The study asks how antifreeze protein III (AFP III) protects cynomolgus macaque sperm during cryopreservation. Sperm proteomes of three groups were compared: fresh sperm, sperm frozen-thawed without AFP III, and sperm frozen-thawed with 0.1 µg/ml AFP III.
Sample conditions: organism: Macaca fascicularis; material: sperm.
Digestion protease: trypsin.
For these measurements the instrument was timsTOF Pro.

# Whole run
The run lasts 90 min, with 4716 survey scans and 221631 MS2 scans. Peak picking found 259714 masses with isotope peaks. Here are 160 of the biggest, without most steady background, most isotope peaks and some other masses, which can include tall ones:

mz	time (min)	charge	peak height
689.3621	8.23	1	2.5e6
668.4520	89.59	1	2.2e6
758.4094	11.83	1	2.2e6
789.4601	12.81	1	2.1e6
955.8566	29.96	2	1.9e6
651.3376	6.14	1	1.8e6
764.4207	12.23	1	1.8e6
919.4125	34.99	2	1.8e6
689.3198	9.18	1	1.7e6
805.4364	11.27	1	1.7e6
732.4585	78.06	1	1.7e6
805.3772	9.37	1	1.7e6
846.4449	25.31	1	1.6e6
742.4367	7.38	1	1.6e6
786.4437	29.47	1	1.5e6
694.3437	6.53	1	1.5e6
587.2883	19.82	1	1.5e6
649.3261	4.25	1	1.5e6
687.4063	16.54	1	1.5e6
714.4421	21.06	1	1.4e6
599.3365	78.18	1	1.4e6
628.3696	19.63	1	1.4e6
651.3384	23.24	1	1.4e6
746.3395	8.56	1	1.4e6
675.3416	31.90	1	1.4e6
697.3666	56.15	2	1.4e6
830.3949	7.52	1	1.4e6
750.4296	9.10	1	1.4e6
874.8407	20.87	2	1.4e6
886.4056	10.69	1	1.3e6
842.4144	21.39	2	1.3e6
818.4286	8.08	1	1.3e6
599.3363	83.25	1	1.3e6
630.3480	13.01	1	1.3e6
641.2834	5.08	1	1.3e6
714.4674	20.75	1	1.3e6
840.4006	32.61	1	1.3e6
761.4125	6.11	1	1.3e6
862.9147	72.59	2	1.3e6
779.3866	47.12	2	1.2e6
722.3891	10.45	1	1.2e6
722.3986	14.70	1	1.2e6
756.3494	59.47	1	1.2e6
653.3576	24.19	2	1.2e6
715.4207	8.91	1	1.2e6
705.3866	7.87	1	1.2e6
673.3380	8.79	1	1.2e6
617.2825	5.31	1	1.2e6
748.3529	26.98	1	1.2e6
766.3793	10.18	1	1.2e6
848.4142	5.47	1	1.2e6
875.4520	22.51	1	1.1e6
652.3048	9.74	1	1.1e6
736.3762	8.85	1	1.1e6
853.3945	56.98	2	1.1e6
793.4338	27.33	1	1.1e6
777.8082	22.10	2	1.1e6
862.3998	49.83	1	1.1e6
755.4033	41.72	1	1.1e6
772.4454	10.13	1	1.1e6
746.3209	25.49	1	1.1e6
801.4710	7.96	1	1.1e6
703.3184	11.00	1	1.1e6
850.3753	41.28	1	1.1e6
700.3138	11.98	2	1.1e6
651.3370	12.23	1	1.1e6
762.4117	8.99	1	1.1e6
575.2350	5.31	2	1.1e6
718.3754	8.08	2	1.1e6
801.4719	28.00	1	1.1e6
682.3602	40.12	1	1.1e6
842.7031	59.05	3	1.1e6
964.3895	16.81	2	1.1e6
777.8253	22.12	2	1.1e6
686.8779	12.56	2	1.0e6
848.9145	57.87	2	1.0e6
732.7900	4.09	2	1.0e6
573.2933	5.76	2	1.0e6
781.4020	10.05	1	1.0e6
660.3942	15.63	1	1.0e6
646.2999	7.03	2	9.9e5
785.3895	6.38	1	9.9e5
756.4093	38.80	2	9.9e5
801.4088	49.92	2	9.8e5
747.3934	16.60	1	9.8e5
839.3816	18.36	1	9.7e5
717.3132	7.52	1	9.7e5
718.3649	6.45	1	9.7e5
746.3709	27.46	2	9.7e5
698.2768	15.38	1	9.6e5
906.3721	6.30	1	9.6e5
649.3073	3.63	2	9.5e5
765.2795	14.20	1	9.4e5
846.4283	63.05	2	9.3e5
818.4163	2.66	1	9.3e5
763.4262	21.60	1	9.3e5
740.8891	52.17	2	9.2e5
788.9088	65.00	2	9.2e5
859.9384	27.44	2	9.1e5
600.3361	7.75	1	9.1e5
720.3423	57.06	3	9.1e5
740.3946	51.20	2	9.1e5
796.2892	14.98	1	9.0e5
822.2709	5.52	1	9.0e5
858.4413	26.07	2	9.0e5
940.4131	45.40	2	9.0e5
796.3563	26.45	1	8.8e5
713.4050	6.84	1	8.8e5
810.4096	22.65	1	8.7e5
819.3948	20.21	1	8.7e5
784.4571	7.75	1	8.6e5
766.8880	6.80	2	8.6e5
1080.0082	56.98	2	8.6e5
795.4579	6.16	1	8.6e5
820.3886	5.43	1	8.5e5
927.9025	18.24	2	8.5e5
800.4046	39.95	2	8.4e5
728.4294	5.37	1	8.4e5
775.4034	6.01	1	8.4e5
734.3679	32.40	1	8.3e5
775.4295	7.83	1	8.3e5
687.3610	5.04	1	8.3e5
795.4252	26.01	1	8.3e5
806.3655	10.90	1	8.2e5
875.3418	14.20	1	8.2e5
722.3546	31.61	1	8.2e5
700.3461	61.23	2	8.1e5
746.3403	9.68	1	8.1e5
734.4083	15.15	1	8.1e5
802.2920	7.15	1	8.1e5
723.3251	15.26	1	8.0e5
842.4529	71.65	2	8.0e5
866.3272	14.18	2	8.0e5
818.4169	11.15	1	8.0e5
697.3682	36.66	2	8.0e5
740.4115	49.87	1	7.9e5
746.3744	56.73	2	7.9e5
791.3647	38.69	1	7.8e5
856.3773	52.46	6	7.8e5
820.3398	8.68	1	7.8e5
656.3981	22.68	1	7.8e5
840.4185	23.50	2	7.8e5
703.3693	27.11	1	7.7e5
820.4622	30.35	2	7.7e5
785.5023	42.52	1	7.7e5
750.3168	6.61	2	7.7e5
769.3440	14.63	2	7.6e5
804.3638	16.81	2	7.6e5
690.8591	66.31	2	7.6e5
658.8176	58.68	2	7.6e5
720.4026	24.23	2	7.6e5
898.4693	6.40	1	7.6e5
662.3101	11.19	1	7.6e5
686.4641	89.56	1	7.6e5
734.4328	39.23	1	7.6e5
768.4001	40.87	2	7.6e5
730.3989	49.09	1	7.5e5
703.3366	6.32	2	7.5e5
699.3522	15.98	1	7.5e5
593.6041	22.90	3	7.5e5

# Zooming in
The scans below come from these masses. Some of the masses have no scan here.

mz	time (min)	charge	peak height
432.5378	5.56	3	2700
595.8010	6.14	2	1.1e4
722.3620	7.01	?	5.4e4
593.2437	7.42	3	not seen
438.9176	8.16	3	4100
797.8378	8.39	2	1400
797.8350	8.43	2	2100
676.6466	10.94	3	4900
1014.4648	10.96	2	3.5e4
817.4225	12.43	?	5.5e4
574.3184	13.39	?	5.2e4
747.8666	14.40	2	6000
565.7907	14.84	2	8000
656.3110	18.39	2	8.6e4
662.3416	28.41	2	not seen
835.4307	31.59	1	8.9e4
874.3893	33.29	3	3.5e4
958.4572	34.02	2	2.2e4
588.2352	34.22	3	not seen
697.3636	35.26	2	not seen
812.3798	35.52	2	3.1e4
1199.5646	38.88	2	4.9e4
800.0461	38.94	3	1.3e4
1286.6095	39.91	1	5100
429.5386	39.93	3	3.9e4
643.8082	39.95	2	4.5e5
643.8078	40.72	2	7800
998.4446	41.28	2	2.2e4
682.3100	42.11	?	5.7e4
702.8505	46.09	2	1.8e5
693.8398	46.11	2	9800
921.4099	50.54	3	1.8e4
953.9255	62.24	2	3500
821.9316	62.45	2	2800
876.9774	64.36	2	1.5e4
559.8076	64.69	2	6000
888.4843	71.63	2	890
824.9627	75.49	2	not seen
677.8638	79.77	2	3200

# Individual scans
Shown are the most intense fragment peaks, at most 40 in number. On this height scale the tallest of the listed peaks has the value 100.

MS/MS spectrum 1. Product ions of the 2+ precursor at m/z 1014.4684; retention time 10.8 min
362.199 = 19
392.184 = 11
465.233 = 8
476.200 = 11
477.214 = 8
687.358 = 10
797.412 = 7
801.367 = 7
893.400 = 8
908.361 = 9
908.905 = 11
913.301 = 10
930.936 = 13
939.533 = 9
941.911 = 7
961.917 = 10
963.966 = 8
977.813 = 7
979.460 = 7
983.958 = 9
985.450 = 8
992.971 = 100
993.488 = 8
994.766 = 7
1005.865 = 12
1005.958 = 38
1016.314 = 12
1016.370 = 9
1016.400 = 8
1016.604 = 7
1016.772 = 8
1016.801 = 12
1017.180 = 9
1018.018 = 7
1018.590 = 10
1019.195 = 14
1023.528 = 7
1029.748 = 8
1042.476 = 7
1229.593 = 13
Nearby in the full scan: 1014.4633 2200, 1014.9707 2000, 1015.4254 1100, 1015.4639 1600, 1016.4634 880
Fragment matches: 362.199 = y3 +SQK; 687.358 = y6 +PLD; 1229.593 = y10; 797.412 = y7-H2O; 801.367 = y13-NH3++; 893.400 = y15-NH3++; 477.214 = b9-NH3++; 1005.958 = precursor-NH3++
Likeliest peptide: APGPSTC[Carbamidomethyl]QK[Carbamyl]ENQPLDSQK [35%]

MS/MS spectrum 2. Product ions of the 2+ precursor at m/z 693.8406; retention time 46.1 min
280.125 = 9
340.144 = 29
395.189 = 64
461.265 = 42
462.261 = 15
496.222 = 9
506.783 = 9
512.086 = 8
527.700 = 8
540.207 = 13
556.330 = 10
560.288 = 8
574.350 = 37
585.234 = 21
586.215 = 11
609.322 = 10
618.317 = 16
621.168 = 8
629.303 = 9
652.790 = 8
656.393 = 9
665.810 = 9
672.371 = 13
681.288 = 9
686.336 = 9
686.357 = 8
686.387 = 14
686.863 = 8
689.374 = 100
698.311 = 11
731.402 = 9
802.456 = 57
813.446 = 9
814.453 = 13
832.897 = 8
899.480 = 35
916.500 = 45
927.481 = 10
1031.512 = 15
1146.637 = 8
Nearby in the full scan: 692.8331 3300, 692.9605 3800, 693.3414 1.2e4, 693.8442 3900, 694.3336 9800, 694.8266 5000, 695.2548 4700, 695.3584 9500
Fragment matches: 461.265 = y4; 574.350 = y5 +I; 689.374 = y6 +D; 802.456 = y7 +I; 916.500 = y8 +N; 340.144 = b3 +LD[Dehydrated]E; 585.234 = b5 +MN; 698.311 = b6 +I; 899.480 = y8-NH3; 681.288 = b6-NH3
Likeliest peptide: LD[Dehydrated]EMNIDISNIK [50%] or LDE[Dehydrated]MNIDISNIK [40%]

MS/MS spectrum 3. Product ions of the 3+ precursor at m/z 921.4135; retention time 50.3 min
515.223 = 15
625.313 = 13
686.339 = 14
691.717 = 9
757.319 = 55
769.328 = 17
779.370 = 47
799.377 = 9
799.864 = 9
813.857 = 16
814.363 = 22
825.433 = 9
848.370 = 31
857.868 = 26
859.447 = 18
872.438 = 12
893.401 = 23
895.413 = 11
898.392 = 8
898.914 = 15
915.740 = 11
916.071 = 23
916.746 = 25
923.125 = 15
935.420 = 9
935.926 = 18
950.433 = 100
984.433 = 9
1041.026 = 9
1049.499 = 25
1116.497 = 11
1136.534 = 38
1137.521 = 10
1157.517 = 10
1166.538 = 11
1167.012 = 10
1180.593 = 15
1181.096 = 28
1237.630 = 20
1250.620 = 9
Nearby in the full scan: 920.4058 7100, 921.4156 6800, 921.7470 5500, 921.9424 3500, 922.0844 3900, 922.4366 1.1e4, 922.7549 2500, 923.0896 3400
Fragment matches: 779.370 = y7; 950.433 = y9 +GN; 1049.499 = y10 +V; 1136.534 = y11 +S; 625.313 = y12++ +L; 757.319 = b13++; 813.857 = b14++ +L; 935.420 = b17++ +SVG; 1157.517 = y21-NH3++; 515.223 = b5-H2O; 848.370 = b15-H2O++; 898.392 = b16-NH3++; 915.740 = precursor-NH3+++; 814.363 = b14++ M+1; 916.071 = precursor-NH3+++ M+1; 935.926 = b17++ M+1
Likeliest peptide: SAC[Carbamidomethyl]LTNTIHC[Carbamidomethyl]PEELSVGNPEGAFMK [90%]

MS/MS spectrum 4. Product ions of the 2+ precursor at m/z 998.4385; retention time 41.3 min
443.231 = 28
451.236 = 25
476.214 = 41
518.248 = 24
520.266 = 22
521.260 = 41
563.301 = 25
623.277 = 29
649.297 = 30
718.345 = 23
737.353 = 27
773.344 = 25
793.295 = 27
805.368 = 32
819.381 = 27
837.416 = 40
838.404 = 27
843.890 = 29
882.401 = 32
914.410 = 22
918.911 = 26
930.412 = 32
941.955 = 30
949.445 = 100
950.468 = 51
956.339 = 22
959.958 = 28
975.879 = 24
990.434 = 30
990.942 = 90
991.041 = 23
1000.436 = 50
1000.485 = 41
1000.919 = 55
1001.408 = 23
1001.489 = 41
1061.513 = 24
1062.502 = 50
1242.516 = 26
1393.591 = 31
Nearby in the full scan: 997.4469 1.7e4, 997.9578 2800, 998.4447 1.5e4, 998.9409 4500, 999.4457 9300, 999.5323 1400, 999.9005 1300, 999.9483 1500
Fragment matches: 520.266 = y5; 1061.513 = y10; 1242.516 = y11 +T[Phospho]; 718.345 = y7-H2O; 623.277 = b5-H2O; 737.353 = b6-NH3; 837.416 = b7-H3PO4; 949.445 = precursor-H3PO4++
Likeliest peptide: YFQTTLT[Phospho]PVESEANTSK [35%] or YFQTTLTPVES[Phospho]EANTSK [15%]

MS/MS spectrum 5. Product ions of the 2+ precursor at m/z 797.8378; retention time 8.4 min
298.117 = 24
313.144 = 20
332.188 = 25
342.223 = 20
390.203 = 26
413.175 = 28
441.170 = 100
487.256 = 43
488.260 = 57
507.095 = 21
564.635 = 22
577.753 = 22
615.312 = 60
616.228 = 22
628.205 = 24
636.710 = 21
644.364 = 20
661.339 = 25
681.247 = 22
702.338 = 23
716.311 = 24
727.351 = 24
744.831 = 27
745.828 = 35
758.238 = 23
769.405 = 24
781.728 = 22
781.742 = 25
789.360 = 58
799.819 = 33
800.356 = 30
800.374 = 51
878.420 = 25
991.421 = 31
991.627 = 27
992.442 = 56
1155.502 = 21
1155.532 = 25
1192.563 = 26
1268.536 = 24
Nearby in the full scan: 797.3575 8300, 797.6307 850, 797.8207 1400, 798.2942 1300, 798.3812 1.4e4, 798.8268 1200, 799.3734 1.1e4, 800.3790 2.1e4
Fragment matches: 390.203 = y3 +QSR; 487.256 = y4 +P; 615.312 = y5 +Q; 702.338 = y6 +S; 789.360 = y7 +S; 991.421 = y9 +DS; 577.753 = y10++ +Y; 1268.536 = y11 +N; 716.311 = y12++ +Y; 441.170 = b3 +YYN; 413.175 = a3; 313.144 = SQP internal
Likeliest peptide: YYNYDSSSQPQSR [99%]

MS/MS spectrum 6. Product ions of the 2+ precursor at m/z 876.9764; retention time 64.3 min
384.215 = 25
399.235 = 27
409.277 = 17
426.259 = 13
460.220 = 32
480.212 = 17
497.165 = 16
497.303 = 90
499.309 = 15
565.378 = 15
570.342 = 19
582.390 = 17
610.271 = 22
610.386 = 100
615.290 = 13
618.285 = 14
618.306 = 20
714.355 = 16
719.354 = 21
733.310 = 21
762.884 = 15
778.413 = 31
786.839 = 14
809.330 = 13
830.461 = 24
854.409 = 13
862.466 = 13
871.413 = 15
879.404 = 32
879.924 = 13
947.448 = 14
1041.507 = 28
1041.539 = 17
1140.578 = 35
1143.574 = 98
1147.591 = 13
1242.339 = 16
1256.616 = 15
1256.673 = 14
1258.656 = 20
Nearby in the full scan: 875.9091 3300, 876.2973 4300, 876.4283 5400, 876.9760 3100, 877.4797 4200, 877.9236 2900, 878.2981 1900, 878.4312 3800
Fragment matches: 618.306 = y5; 733.310 = y6 +D; 947.448 = y8 +TL; 1143.574 = y10 +PV; 1256.673 = y11 +L; 497.303 = b6; 610.386 = b7 +L; 582.390 = a7; 409.277 = VLPV internal
Likeliest peptide: AAAIAVLPVTLDTPMNR [90%]

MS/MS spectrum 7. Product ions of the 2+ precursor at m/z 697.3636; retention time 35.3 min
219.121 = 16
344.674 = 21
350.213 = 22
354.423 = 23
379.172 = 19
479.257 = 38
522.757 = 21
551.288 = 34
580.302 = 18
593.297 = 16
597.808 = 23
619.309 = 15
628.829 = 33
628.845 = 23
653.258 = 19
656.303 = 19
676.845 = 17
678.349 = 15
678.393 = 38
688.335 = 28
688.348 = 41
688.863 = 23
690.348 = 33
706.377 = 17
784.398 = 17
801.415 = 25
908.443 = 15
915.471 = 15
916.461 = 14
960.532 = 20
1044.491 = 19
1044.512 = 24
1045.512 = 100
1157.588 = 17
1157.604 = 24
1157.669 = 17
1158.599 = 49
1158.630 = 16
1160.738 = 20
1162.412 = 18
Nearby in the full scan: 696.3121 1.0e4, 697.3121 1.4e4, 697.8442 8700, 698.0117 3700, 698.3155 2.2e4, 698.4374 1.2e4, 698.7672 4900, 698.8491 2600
Fragment matches: 551.288 = y5; 688.348 = y6 +H; 344.674 = y6++; 801.415 = y7 +L; 915.471 = y8 +N; 1044.512 = y9 +E; 522.757 = y9++; 1157.604 = y10 +I; 628.845 = y11++ +V; 350.213 = b3 +HVI; 479.257 = b4 +E; 593.297 = b5 +N; 706.377 = b6 +L; 784.398 = y7-NH3; 219.121 = b2-H2O; 688.863 = precursor-NH3++
Likeliest peptide: HVIENLHAAAYR [99%]

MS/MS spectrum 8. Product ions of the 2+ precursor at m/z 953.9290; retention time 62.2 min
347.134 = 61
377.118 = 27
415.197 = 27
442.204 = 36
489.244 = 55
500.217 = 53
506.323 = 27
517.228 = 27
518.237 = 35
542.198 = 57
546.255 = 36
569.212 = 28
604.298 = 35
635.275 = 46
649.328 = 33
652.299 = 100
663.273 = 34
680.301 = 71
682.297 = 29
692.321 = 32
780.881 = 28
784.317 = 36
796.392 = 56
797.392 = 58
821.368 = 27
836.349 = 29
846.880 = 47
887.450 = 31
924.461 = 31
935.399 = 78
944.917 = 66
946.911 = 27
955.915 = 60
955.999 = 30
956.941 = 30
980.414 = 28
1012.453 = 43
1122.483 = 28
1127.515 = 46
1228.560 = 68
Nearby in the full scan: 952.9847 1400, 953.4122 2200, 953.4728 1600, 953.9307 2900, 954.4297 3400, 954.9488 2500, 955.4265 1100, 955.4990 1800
Fragment matches: 649.328 = y5; 796.392 = y6 +F; 924.461 = y7 +Q; 347.134 = b3 +TNM; 680.301 = b6 +LGY; 442.204 = b4-H2O; 500.217 = b5-NH3; 663.273 = b6-NH3; 944.917 = precursor-H2O++; 797.392 = y6 M+1
Likeliest peptide: TNMLGYTDSQFTELMR [85%]

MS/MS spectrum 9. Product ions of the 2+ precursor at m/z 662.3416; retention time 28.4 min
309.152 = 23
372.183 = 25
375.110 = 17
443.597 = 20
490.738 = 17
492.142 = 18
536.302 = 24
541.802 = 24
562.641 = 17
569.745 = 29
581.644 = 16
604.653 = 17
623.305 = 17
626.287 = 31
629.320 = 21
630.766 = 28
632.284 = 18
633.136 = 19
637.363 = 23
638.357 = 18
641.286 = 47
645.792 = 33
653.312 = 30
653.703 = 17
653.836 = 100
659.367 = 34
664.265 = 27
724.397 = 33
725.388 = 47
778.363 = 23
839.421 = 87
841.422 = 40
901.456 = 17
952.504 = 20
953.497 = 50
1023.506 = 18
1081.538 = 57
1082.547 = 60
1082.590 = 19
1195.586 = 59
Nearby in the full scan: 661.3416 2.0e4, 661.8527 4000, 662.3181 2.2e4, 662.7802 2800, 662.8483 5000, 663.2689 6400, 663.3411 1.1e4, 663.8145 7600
Fragment matches: 637.363 = y5; 724.397 = y6 +S; 839.421 = y7 +D; 952.504 = y8 +I; 1081.538 = y9 +E; 1195.586 = y10 +N; 372.183 = b3 +KNE; 901.456 = b8; 653.836 = precursor-NH3++; 1082.547 = y9 M+1
Likeliest peptide: KNEIDSTLTFR [99%]

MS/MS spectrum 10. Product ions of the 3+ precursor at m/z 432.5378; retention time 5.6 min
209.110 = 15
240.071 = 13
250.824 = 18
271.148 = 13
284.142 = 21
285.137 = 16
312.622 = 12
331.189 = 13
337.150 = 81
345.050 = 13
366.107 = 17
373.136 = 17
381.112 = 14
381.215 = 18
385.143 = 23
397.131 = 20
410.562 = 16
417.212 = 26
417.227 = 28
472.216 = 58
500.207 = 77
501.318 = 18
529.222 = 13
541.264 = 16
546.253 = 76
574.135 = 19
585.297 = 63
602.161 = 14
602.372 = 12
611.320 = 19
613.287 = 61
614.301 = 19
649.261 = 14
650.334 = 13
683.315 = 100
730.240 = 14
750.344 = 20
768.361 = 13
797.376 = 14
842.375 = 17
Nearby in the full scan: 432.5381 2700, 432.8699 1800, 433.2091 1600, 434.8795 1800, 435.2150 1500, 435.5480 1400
Fragment matches: 417.212 = y3 +QNR; 209.110 = y3++; 546.253 = y4 +E; 683.315 = y5 +H; 337.150 = b3 +QPE[Dehydrated]; 500.207 = b4 +Y; 613.287 = b5 +I; 750.344 = b6 +H; 271.148 = y2-H2O; 529.222 = y4-NH3; 585.297 = a5
Likeliest peptide: QPE[Dehydrated]YIHEQNR [75%]

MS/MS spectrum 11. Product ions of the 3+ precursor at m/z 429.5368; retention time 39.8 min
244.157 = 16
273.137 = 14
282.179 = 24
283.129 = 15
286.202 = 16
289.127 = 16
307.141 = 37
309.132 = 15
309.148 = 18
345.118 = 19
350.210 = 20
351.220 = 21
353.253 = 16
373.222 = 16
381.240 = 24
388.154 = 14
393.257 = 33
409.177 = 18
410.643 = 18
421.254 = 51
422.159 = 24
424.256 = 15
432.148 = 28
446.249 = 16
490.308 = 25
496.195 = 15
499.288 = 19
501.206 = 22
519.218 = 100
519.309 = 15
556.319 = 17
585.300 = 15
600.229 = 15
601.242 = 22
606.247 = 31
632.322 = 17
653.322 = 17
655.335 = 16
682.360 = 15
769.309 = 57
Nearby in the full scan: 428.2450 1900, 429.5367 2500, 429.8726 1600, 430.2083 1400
Fragment matches: 307.141 = y2 +C[Carbamidomethyl]K; 422.159 = y3 +D; 519.218 = y4 +P; 606.247 = y5 +S; 769.309 = y6 +Y; 282.179 = b3 +PAI; 381.240 = b4 +V; 501.206 = y4-H2O; 353.253 = a4; 421.254 = AIVH internal
Likeliest peptide: PAIVHYSPDC[Carbamidomethyl]K [90%]

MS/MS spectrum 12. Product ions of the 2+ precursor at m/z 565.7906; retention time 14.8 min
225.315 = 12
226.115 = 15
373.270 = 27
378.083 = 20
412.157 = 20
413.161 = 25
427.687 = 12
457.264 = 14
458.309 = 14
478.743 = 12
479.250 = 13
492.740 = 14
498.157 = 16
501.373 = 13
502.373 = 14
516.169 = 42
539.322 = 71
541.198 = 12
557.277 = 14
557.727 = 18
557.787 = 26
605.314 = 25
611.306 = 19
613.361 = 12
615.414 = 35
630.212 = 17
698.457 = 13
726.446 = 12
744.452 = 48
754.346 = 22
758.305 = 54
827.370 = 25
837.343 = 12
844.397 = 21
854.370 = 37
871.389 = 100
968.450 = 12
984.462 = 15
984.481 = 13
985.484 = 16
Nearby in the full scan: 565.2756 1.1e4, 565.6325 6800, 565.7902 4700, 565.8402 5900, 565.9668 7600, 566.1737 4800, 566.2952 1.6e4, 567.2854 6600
Fragment matches: 501.373 = y4; 615.414 = y5 +N; 744.452 = y6 +E; 516.169 = b4; 630.212 = b5 +N; 758.305 = b6 +K; 871.389 = b7 +I; 984.481 = b8 +L; 492.740 = b8++; 726.446 = y6-H2O; 498.157 = b4-H2O; 854.370 = b7-NH3; 427.687 = b7-NH3++; 557.277 = precursor-NH3++; 985.484 = b8 M+1
Likeliest peptide: C[Pyro-carbamidomethyl]DKENKILK [70%]

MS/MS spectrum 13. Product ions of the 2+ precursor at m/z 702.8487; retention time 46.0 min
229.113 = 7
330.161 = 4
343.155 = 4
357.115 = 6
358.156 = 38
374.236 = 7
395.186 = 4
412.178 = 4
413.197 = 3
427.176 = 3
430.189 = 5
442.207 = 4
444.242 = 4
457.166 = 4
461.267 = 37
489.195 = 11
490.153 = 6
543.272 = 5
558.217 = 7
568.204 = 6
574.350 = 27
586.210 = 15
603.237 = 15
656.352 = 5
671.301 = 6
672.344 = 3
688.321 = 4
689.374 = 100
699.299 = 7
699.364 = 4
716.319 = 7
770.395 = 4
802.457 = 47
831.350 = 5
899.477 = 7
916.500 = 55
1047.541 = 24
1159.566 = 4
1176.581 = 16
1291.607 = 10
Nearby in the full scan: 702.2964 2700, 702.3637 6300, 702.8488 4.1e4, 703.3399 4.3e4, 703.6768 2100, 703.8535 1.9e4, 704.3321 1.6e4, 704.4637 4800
Fragment matches: 374.236 = y3 +NIK; 461.267 = y4 +S; 574.350 = y5 +I; 689.374 = y6 +D; 802.457 = y7 +I; 916.500 = y8 +N; 1047.541 = y9 +M; 1176.581 = y10 +E; 1291.607 = y11 +D; 229.113 = b2 +LD; 358.156 = b3 +E; 489.195 = b4 +M; 603.237 = b5 +N; 716.319 = b6 +I; 831.350 = b7 +D; 444.242 = y4-NH3; 672.344 = y6-NH3; 899.477 = y8-NH3; 586.210 = b5-NH3; 699.299 = b6-NH3; 330.161 = a3; 688.321 = a6; 343.155 = NID internal; 430.189 = DISN internal; 490.153 = DEMN internal
Likeliest peptide: LDEMNIDISNIK [99%]

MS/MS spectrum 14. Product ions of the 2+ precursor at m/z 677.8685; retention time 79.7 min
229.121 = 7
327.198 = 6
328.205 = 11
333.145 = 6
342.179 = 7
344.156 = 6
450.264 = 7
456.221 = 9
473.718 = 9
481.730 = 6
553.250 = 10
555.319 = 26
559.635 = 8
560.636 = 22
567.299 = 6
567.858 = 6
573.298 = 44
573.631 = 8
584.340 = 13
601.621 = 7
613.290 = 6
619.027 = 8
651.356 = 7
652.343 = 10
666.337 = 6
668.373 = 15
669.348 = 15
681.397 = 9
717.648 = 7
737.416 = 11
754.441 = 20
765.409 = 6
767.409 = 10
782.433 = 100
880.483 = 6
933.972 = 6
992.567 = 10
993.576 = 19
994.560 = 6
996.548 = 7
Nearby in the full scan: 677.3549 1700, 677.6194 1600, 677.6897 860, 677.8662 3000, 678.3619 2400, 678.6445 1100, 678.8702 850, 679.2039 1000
Fragment matches: 573.298 = y5; 327.198 = b3 +NIV; 669.348 = b7; 782.433 = b8 +L; 992.567 = b10 +PI; 765.409 = b8-NH3; 754.441 = a8; 342.179 = PIM internal
Likeliest peptide: NIVDLGGLPIMVN [85%]

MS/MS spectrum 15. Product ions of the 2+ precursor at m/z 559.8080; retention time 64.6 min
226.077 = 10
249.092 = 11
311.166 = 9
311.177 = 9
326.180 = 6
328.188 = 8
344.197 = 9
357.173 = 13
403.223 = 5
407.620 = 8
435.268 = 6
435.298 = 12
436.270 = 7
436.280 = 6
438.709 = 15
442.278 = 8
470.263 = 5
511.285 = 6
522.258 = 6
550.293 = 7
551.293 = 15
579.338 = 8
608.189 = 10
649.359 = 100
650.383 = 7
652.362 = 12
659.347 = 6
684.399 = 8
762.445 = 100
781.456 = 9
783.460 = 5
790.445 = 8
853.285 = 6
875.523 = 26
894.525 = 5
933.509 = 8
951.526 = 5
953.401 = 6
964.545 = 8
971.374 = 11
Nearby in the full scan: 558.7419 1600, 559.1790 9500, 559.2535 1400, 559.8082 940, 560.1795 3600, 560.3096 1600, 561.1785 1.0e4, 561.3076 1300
Fragment matches: 435.268 = y3 +IFR; 550.293 = y4 +D; 649.359 = y5 +V; 762.445 = y6 +I; 875.523 = y7 +I; 357.173 = b3 +ENI; 226.077 = b2-H2O; 551.293 = precursor-NH3++
Likeliest peptide: ENIIVDIFR [99%]

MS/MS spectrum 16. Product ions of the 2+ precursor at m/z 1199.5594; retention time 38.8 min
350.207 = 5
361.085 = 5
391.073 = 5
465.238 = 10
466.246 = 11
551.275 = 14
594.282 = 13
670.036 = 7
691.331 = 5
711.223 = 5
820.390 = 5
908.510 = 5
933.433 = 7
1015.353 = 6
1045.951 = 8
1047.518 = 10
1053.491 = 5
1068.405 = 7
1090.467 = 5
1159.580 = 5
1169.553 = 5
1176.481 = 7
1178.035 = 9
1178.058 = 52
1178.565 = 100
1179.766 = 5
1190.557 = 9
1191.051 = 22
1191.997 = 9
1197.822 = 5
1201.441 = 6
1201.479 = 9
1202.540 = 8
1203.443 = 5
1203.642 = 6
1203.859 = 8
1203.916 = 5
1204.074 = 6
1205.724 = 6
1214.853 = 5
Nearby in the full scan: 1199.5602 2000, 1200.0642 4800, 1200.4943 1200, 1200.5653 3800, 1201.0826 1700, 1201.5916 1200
Fragment matches: no ion series assigned
Likeliest peptide: not identified

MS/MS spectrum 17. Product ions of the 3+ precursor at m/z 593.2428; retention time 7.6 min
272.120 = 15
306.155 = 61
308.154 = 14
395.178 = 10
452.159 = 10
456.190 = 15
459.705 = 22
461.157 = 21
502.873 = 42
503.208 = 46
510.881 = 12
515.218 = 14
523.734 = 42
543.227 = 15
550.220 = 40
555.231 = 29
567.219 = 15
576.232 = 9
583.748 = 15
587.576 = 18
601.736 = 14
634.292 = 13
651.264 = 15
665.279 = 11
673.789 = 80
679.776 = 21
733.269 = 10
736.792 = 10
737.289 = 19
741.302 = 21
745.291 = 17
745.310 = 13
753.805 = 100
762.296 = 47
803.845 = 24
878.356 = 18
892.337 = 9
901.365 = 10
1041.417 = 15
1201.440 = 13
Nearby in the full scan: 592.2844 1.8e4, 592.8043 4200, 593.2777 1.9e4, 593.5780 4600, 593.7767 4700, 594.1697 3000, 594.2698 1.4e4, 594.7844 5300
Fragment matches: no ion series assigned
Likeliest peptide: none found

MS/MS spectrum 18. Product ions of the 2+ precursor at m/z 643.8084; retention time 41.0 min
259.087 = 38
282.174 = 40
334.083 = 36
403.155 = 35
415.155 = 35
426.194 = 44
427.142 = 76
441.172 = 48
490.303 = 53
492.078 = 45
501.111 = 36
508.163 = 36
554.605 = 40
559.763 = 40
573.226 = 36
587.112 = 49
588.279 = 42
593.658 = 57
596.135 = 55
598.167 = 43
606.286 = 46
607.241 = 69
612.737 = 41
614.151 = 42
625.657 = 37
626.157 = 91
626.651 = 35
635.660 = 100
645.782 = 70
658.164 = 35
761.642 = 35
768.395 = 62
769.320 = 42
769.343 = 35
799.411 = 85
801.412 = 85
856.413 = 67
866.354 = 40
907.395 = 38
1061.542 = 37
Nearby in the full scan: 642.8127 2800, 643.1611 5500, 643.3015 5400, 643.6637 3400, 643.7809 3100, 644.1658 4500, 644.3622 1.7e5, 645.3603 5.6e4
Fragment matches: 769.320 = y6; 559.763 = y9++ +IVH; 768.395 = b7
Likeliest peptide: PAIVHYSPDC[Carbamidomethyl]K [35%]

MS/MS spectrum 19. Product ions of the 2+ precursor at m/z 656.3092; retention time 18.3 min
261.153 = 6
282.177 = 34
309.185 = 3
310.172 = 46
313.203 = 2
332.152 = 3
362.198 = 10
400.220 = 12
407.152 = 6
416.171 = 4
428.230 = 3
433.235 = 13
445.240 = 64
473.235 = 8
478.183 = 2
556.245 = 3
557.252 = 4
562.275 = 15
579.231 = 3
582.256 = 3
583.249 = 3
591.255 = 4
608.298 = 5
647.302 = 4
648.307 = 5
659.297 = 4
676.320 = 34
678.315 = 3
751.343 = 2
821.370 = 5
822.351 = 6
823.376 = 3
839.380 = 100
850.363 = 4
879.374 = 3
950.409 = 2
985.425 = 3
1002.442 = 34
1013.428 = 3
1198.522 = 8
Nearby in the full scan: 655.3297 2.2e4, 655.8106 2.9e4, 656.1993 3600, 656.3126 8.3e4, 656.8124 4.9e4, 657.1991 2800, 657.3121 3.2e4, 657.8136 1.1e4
Fragment matches: 261.153 = y3 +GGK; 362.198 = y4 +T; 433.235 = y5 +A; 562.275 = y6 +E; 676.320 = y7 +N; 839.380 = y8 +Y; 1002.442 = y9 +Y; 1198.522 = y11 +N[Ammonia-loss]V; 310.172 = b3 +IN[Ammonia-loss]V; 473.235 = b4 +Y; 879.374 = b7 +YNE; 950.409 = b8 +A; 659.297 = y7-NH3; 821.370 = y8-H2O; 822.351 = y8-NH3; 985.425 = y9-NH3; 591.255 = y11-NH3++; 282.177 = a3; 445.240 = a4; 647.302 = precursor-H2O++; 407.152 = YNE internal; 416.171 = NEAT internal
Likeliest peptide: IN[Ammonia-loss]VYYNEATGGK [70%]

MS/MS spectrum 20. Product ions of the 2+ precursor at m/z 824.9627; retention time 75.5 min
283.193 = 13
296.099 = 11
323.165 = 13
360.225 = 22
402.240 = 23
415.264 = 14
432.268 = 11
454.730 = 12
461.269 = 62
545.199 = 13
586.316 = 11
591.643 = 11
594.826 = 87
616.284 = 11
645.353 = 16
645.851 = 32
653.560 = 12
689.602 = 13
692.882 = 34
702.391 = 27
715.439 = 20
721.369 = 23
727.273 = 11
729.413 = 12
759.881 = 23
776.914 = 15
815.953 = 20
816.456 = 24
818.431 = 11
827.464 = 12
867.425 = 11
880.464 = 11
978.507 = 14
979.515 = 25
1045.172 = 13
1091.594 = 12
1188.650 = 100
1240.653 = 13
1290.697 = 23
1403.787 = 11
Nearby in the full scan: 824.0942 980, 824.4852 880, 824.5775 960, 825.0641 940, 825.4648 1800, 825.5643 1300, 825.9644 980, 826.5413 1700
Fragment matches: 721.369 = y6; 978.507 = y9 +GSL; 1091.594 = y10 +L; 1188.650 = y11 +P; 594.826 = y11++; 645.353 = y12++ +T; 360.225 = b3 +FVL; 461.269 = b4 +T; 586.316 = y11-NH3++; 692.882 = y13-H2O++; 815.953 = precursor-H2O++; 816.456 = precursor-NH3++
Likeliest peptide: FVLTPLGSLSWTTVK [85%]

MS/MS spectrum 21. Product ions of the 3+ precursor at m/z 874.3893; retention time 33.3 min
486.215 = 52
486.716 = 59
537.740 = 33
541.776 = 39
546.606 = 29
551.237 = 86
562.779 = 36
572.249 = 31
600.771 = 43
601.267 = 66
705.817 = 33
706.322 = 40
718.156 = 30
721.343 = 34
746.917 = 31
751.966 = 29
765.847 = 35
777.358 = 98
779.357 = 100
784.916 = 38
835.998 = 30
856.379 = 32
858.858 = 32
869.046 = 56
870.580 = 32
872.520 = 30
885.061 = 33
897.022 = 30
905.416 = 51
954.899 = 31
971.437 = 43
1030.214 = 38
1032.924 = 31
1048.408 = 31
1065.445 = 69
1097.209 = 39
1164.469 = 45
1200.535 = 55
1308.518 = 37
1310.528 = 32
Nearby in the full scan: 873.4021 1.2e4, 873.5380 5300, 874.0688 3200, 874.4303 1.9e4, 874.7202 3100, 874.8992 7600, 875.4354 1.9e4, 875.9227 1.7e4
Fragment matches: 777.358 = y7; 905.416 = y8 +Q; 1065.445 = y9 +C[Carbamidomethyl]; 1308.518 = y11 +NE; 551.237 = b10++; 1200.535 = b11 +V; 600.771 = b11++; 1048.408 = y9-NH3; 705.817 = b13-NH3++; 706.322 = b13-NH3++ M+1
Likeliest peptide: C[Carbamidomethyl]STHITGVNMVLNEC[Carbamidomethyl]QGGSC[Carbamidomethyl]IQR [90%]

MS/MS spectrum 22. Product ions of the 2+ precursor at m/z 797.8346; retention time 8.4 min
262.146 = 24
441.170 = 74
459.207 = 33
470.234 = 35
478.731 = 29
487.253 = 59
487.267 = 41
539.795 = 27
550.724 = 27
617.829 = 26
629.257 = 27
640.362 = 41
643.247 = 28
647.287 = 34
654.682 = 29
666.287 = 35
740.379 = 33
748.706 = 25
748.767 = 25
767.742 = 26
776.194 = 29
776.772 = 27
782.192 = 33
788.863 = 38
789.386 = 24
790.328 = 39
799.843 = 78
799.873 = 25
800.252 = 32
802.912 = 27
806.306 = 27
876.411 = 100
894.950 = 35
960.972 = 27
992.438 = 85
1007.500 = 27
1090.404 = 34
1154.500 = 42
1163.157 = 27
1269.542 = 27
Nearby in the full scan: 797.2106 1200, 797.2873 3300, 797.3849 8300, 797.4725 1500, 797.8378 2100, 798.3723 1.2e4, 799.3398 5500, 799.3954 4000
Fragment matches: 262.146 = y2 +SR; 487.267 = y4 +PQ; 789.386 = y7 +SSQ; 876.411 = y8 +S; 1154.500 = y10 +YD; 441.170 = b3 +YYN; 806.306 = b6 +YDS; 470.234 = y4-NH3; 1090.404 = b9-H2O
Likeliest peptide: YYNYDSSSQPQSR [90%]

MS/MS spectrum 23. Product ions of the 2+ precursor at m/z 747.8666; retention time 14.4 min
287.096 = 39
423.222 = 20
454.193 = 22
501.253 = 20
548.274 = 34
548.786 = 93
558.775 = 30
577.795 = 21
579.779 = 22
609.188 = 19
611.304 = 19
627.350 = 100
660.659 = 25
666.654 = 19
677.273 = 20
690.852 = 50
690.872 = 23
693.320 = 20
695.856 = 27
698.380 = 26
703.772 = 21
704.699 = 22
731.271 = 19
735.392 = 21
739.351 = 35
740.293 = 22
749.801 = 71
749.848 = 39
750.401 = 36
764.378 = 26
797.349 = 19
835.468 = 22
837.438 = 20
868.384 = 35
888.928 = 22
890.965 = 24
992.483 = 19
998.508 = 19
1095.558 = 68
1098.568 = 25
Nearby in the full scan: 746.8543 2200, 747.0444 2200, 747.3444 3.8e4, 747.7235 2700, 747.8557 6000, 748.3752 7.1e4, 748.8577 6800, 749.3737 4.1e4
Fragment matches: 627.350 = y5; 698.380 = y6 +A; 998.508 = y8 +YH; 1095.558 = y9 +P; 287.096 = b3 +DGN; 797.349 = b7; 868.384 = b8 +A; 739.351 = precursor-NH3++
Likeliest peptide: DGNIPYHAPQQVR [99%]

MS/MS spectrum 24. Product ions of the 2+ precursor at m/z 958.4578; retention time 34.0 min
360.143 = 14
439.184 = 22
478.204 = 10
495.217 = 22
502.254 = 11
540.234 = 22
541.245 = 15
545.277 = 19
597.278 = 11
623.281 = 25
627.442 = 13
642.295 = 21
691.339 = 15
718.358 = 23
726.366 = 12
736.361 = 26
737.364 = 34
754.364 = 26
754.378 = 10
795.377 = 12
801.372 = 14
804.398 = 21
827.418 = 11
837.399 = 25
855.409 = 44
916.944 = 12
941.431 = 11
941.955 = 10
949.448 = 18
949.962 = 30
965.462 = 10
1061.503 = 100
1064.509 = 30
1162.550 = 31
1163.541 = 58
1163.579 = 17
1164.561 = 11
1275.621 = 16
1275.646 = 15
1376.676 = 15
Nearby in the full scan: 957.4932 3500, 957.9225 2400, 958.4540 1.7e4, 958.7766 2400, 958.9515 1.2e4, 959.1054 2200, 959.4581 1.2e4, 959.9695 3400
Fragment matches: 736.361 = y7; 1061.503 = y10 +PVE; 1162.550 = y11 +T; 1275.646 = y12 +L; 1376.676 = y13 +T; 540.234 = b4; 754.378 = b6 +TL; 855.409 = b7 +T; 502.254 = y5-H2O; 623.281 = b5-H2O; 737.364 = b6-NH3; 837.399 = b7-H2O; 1163.579 = b10-NH3; 827.418 = a7; 949.448 = precursor-H2O++; 949.962 = precursor-NH3++
Likeliest peptide: YFQTTLTPVESEANTSK [90%]

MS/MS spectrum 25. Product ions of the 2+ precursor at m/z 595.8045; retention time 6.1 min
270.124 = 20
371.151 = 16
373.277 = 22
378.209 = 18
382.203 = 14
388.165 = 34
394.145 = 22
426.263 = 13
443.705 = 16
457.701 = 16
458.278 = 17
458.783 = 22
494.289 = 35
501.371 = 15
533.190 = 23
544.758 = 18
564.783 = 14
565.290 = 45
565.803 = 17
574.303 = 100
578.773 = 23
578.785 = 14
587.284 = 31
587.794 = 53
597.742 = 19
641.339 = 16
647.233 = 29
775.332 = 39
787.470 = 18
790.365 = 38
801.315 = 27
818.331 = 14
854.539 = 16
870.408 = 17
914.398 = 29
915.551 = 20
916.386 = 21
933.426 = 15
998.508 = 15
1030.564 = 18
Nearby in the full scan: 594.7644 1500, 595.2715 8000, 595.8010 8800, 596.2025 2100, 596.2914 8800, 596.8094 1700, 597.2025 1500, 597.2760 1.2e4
Fragment matches: 373.277 = y3 +ILK; 787.470 = y6 +ENK[Carbamyl]; 915.551 = y7 +K; 458.278 = y7++; 1030.564 = y8 +D; 533.190 = b4; 647.233 = b5 +N; 818.331 = b6 +K[Carbamyl]; 801.315 = b6-NH3; 914.398 = b7-NH3; 457.701 = b7-NH3++; 587.284 = precursor-NH3++
Likeliest peptide: C[Carbamidomethyl]DKENK[Carbamyl]ILK [70%] or C[Carbamidomethyl]DKENKILK[Carbamyl] [15%]

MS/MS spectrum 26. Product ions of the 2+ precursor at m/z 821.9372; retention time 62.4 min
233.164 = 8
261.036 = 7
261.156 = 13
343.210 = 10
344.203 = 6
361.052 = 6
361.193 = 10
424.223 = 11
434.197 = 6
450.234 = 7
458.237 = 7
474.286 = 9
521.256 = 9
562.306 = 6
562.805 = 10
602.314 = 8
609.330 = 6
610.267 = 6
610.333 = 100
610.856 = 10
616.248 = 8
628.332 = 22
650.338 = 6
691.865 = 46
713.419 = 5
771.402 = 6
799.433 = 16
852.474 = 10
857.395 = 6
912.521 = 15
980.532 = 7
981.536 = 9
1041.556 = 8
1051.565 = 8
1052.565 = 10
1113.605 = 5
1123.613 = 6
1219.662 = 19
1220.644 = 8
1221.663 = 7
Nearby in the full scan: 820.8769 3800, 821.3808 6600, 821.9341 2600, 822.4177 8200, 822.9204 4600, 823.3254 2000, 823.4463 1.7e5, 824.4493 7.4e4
Fragment matches: 361.193 = y2 +WR; 474.286 = y3 +L; 852.474 = y6 +LQH; 980.532 = y7 +Q; 1051.565 = y8 +A; 1219.662 = y10 +PA; 610.333 = y10++; 691.865 = y11++ +Y; 261.156 = b2 +FL; 424.223 = b3 +Y; 233.164 = a2; 609.330 = PAAQLQ internal
Likeliest peptide: FLYPAAQLQHLWR [99%]

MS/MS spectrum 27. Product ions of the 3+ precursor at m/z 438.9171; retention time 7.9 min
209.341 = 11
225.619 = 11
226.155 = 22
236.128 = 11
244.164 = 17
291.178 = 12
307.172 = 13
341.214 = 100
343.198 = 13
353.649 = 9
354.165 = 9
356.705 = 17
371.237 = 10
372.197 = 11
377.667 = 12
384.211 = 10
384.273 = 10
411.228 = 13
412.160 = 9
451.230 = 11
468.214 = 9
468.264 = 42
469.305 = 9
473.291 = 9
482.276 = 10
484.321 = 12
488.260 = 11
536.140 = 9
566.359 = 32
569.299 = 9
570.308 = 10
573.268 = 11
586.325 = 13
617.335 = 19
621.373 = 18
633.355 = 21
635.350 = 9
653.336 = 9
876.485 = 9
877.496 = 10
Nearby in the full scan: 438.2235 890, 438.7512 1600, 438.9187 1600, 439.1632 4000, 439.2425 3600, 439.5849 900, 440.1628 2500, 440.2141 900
Fragment matches: 244.164 = y2 +PK; 341.214 = y3 +P; 469.305 = y4 +K; 566.359 = y5 +P; 876.485 = y7 +FY; 586.325 = b5; 356.705 = y6-NH3++; 569.299 = b5-NH3; 877.496 = y7 M+1
Likeliest peptide: NKPVFYPKPPK [99%]

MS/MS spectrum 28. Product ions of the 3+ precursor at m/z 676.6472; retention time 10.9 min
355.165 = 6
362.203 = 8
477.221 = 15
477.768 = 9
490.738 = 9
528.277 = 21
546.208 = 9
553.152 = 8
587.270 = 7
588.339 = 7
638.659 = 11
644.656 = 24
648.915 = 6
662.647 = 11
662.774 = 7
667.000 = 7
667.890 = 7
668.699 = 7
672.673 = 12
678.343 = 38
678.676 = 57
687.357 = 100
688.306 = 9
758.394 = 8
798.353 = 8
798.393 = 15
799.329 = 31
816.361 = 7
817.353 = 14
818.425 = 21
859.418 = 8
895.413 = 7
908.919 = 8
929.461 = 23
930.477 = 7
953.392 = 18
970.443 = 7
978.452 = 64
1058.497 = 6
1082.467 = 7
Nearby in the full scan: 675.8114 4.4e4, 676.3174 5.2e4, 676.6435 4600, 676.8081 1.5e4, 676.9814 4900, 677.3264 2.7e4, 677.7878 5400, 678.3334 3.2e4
Fragment matches: 362.203 = y3 +SQK; 477.221 = y4 +D; 687.357 = y6 +PL; 929.461 = y8 +NQ; 1058.497 = y9 +E; 799.329 = b8; 970.443 = b9 +K[Carbamyl]; 798.393 = y7-NH3; 953.392 = b9-NH3; 1082.467 = b10-NH3; 662.774 = b12-NH3++
Likeliest peptide: APGPSTC[Carbamidomethyl]QK[Carbamyl]ENQPLDSQK [30%] or [Carbamyl]-APGPSTC[Carbamidomethyl]QKENQPLDSQK [10%]

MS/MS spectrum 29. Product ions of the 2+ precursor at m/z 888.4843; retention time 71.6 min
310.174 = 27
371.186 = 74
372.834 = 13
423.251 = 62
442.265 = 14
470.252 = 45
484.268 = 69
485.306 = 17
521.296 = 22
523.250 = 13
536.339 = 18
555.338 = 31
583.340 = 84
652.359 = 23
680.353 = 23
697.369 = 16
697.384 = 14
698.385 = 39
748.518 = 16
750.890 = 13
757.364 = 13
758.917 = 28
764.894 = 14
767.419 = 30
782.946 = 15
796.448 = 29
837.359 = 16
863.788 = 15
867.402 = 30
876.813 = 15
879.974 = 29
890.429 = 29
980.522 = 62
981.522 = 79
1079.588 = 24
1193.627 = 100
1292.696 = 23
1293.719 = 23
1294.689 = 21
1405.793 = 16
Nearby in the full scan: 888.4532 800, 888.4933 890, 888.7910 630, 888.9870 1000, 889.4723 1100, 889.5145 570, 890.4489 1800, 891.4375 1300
Fragment matches: 310.174 = y2 +YK; 423.251 = y3 +L; 536.339 = y4 +L; 980.522 = y8; 1079.588 = y9 +V; 1193.627 = y10 +N; 1292.696 = y11 +V; 1405.793 = y12 +L; 767.419 = y13++ +Q; 371.186 = b3 +LEQ; 484.268 = b4 +L; 583.340 = b5 +V; 697.384 = b6 +N; 796.448 = b7 +V; 758.917 = y13-NH3++; 680.353 = b6-NH3; 879.974 = precursor-NH3++; 470.252 = EQLV internal
Likeliest peptide: LEQLVNVTDDLLLYK [65%] or LEQLVNVTDDLLIYK [35%]

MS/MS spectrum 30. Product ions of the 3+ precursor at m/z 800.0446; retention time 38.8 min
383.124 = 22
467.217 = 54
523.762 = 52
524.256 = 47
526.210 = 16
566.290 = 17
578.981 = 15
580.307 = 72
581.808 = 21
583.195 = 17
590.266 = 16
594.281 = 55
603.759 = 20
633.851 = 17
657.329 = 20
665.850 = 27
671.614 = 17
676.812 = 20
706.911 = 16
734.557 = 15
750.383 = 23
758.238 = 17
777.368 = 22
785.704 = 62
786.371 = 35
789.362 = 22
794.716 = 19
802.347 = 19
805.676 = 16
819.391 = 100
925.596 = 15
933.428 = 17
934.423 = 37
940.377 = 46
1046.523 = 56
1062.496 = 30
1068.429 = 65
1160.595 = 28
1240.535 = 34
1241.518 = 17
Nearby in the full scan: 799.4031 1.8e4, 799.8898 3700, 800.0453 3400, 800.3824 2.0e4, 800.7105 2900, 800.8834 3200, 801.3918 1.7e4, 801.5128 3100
Fragment matches: 940.377 = y7; 1068.429 = y8 +Q; 676.812 = y10++ +IK[Carbamyl]; 594.281 = b5; 819.391 = b7 +PQ; 933.428 = b8 +N; 467.217 = b8++; 1046.523 = b9 +L; 523.762 = b9++; 580.307 = b10++ +I; 665.850 = b11++ +K[Carbamyl]; 526.210 = y8-NH3++; 657.329 = b11-NH3++; 566.290 = a5
Likeliest peptide: HLVDEPQNLIK[Carbamyl]QNC[Carbamidomethyl]DQFEK [40%]

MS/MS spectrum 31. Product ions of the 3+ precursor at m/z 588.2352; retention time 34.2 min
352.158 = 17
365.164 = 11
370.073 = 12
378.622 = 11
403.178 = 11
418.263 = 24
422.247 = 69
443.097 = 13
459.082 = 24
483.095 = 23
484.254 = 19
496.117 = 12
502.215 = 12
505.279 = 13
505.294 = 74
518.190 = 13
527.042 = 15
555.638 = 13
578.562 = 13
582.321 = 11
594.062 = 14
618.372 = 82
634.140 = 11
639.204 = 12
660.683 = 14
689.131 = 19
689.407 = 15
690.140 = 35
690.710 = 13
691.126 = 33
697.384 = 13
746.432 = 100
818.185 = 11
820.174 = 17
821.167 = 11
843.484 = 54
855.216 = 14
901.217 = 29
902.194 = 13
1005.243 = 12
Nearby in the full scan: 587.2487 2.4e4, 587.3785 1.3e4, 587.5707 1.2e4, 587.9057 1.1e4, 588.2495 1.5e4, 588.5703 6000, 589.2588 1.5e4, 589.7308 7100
Fragment matches: no ion series assigned
Likeliest peptide: none found

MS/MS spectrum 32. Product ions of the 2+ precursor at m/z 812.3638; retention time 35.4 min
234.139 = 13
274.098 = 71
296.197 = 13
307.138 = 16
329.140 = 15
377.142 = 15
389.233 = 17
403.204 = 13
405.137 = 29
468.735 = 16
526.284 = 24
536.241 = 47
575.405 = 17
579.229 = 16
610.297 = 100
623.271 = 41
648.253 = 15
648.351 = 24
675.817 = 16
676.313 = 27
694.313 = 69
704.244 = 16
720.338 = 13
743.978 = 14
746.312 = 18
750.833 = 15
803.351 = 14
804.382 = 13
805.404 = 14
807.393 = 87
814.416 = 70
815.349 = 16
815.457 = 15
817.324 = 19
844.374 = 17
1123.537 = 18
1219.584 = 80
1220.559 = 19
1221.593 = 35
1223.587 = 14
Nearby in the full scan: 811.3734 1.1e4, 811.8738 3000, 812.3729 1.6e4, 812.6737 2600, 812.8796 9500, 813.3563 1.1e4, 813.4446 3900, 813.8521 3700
Fragment matches: 307.138 = y2 +C[Carbamidomethyl]K; 536.241 = y5 +SAA; 623.271 = y6 +S; 694.313 = y7 +A; 807.393 = y8 +L; 1219.584 = y12; 610.297 = y12++; 675.817 = y13++ +M; 274.098 = b3 +ASD; 405.137 = b4 +M; 704.244 = b7 +PDS; 817.324 = b8 +L; 377.142 = a4; 803.351 = precursor-H2O++
Likeliest peptide: ASDMPDSLLASSAAC[Carbamidomethyl]K [99%]

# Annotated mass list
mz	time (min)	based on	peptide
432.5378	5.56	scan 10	QPE[Dehydrated]YIHEQNR (uncertain)
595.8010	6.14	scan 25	C[Carbamidomethyl]DKENK[Carbamyl]ILK (site uncertain)
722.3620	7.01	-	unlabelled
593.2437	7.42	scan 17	unlabelled
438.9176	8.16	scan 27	NKPVFYPKPPK
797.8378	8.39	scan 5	YYNYDSSSQPQSR
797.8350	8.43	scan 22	YYNYDSSSQPQSR
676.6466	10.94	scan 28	APGPSTC[Carbamidomethyl]QK[Carbamyl]ENQPLDSQK (only a guess)
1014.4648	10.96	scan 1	APGPSTC[Carbamidomethyl]QK[Carbamyl]ENQPLDSQK (only a guess)
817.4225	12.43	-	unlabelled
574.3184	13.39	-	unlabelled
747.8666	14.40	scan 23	DGNIPYHAPQQVR
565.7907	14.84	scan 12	C[Pyro-carbamidomethyl]DKENKILK (uncertain)
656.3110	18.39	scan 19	IN[Ammonia-loss]VYYNEATGGK (uncertain)
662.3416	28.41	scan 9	KNEIDSTLTFR
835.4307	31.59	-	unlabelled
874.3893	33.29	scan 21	C[Carbamidomethyl]STHITGVNMVLNEC[Carbamidomethyl]QGGSC[Carbamidomethyl]IQR
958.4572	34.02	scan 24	YFQTTLTPVESEANTSK
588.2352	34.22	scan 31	unlabelled
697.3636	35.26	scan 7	HVIENLHAAAYR
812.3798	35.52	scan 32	ASDMPDSLLASSAAC[Carbamidomethyl]K
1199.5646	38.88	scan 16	unlabelled
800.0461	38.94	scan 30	HLVDEPQNLIK[Carbamyl]QNC[Carbamidomethyl]DQFEK (only a guess)
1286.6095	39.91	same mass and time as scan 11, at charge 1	PAIVHYSPDC[Carbamidomethyl]K
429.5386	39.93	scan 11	PAIVHYSPDC[Carbamidomethyl]K
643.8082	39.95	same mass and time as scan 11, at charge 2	PAIVHYSPDC[Carbamidomethyl]K
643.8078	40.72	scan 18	PAIVHYSPDC[Carbamidomethyl]K (only a guess)
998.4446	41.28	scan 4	YFQTTLT[Phospho]PVESEANTSK (only a guess)
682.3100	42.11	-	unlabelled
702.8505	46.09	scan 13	LDEMNIDISNIK
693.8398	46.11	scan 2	LD[Dehydrated]EMNIDISNIK (site uncertain)
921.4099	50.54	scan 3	SAC[Carbamidomethyl]LTNTIHC[Carbamidomethyl]PEELSVGNPEGAFMK
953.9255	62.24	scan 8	TNMLGYTDSQFTELMR
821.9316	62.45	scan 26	FLYPAAQLQHLWR
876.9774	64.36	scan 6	AAAIAVLPVTLDTPMNR
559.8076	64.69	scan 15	ENIIVDIFR
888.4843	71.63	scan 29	LEQLVNVTDDLLLYK (I or L uncertain)
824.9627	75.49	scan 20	FVLTPLGSLSWTTVK
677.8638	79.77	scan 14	NIVDLGGLPIMVN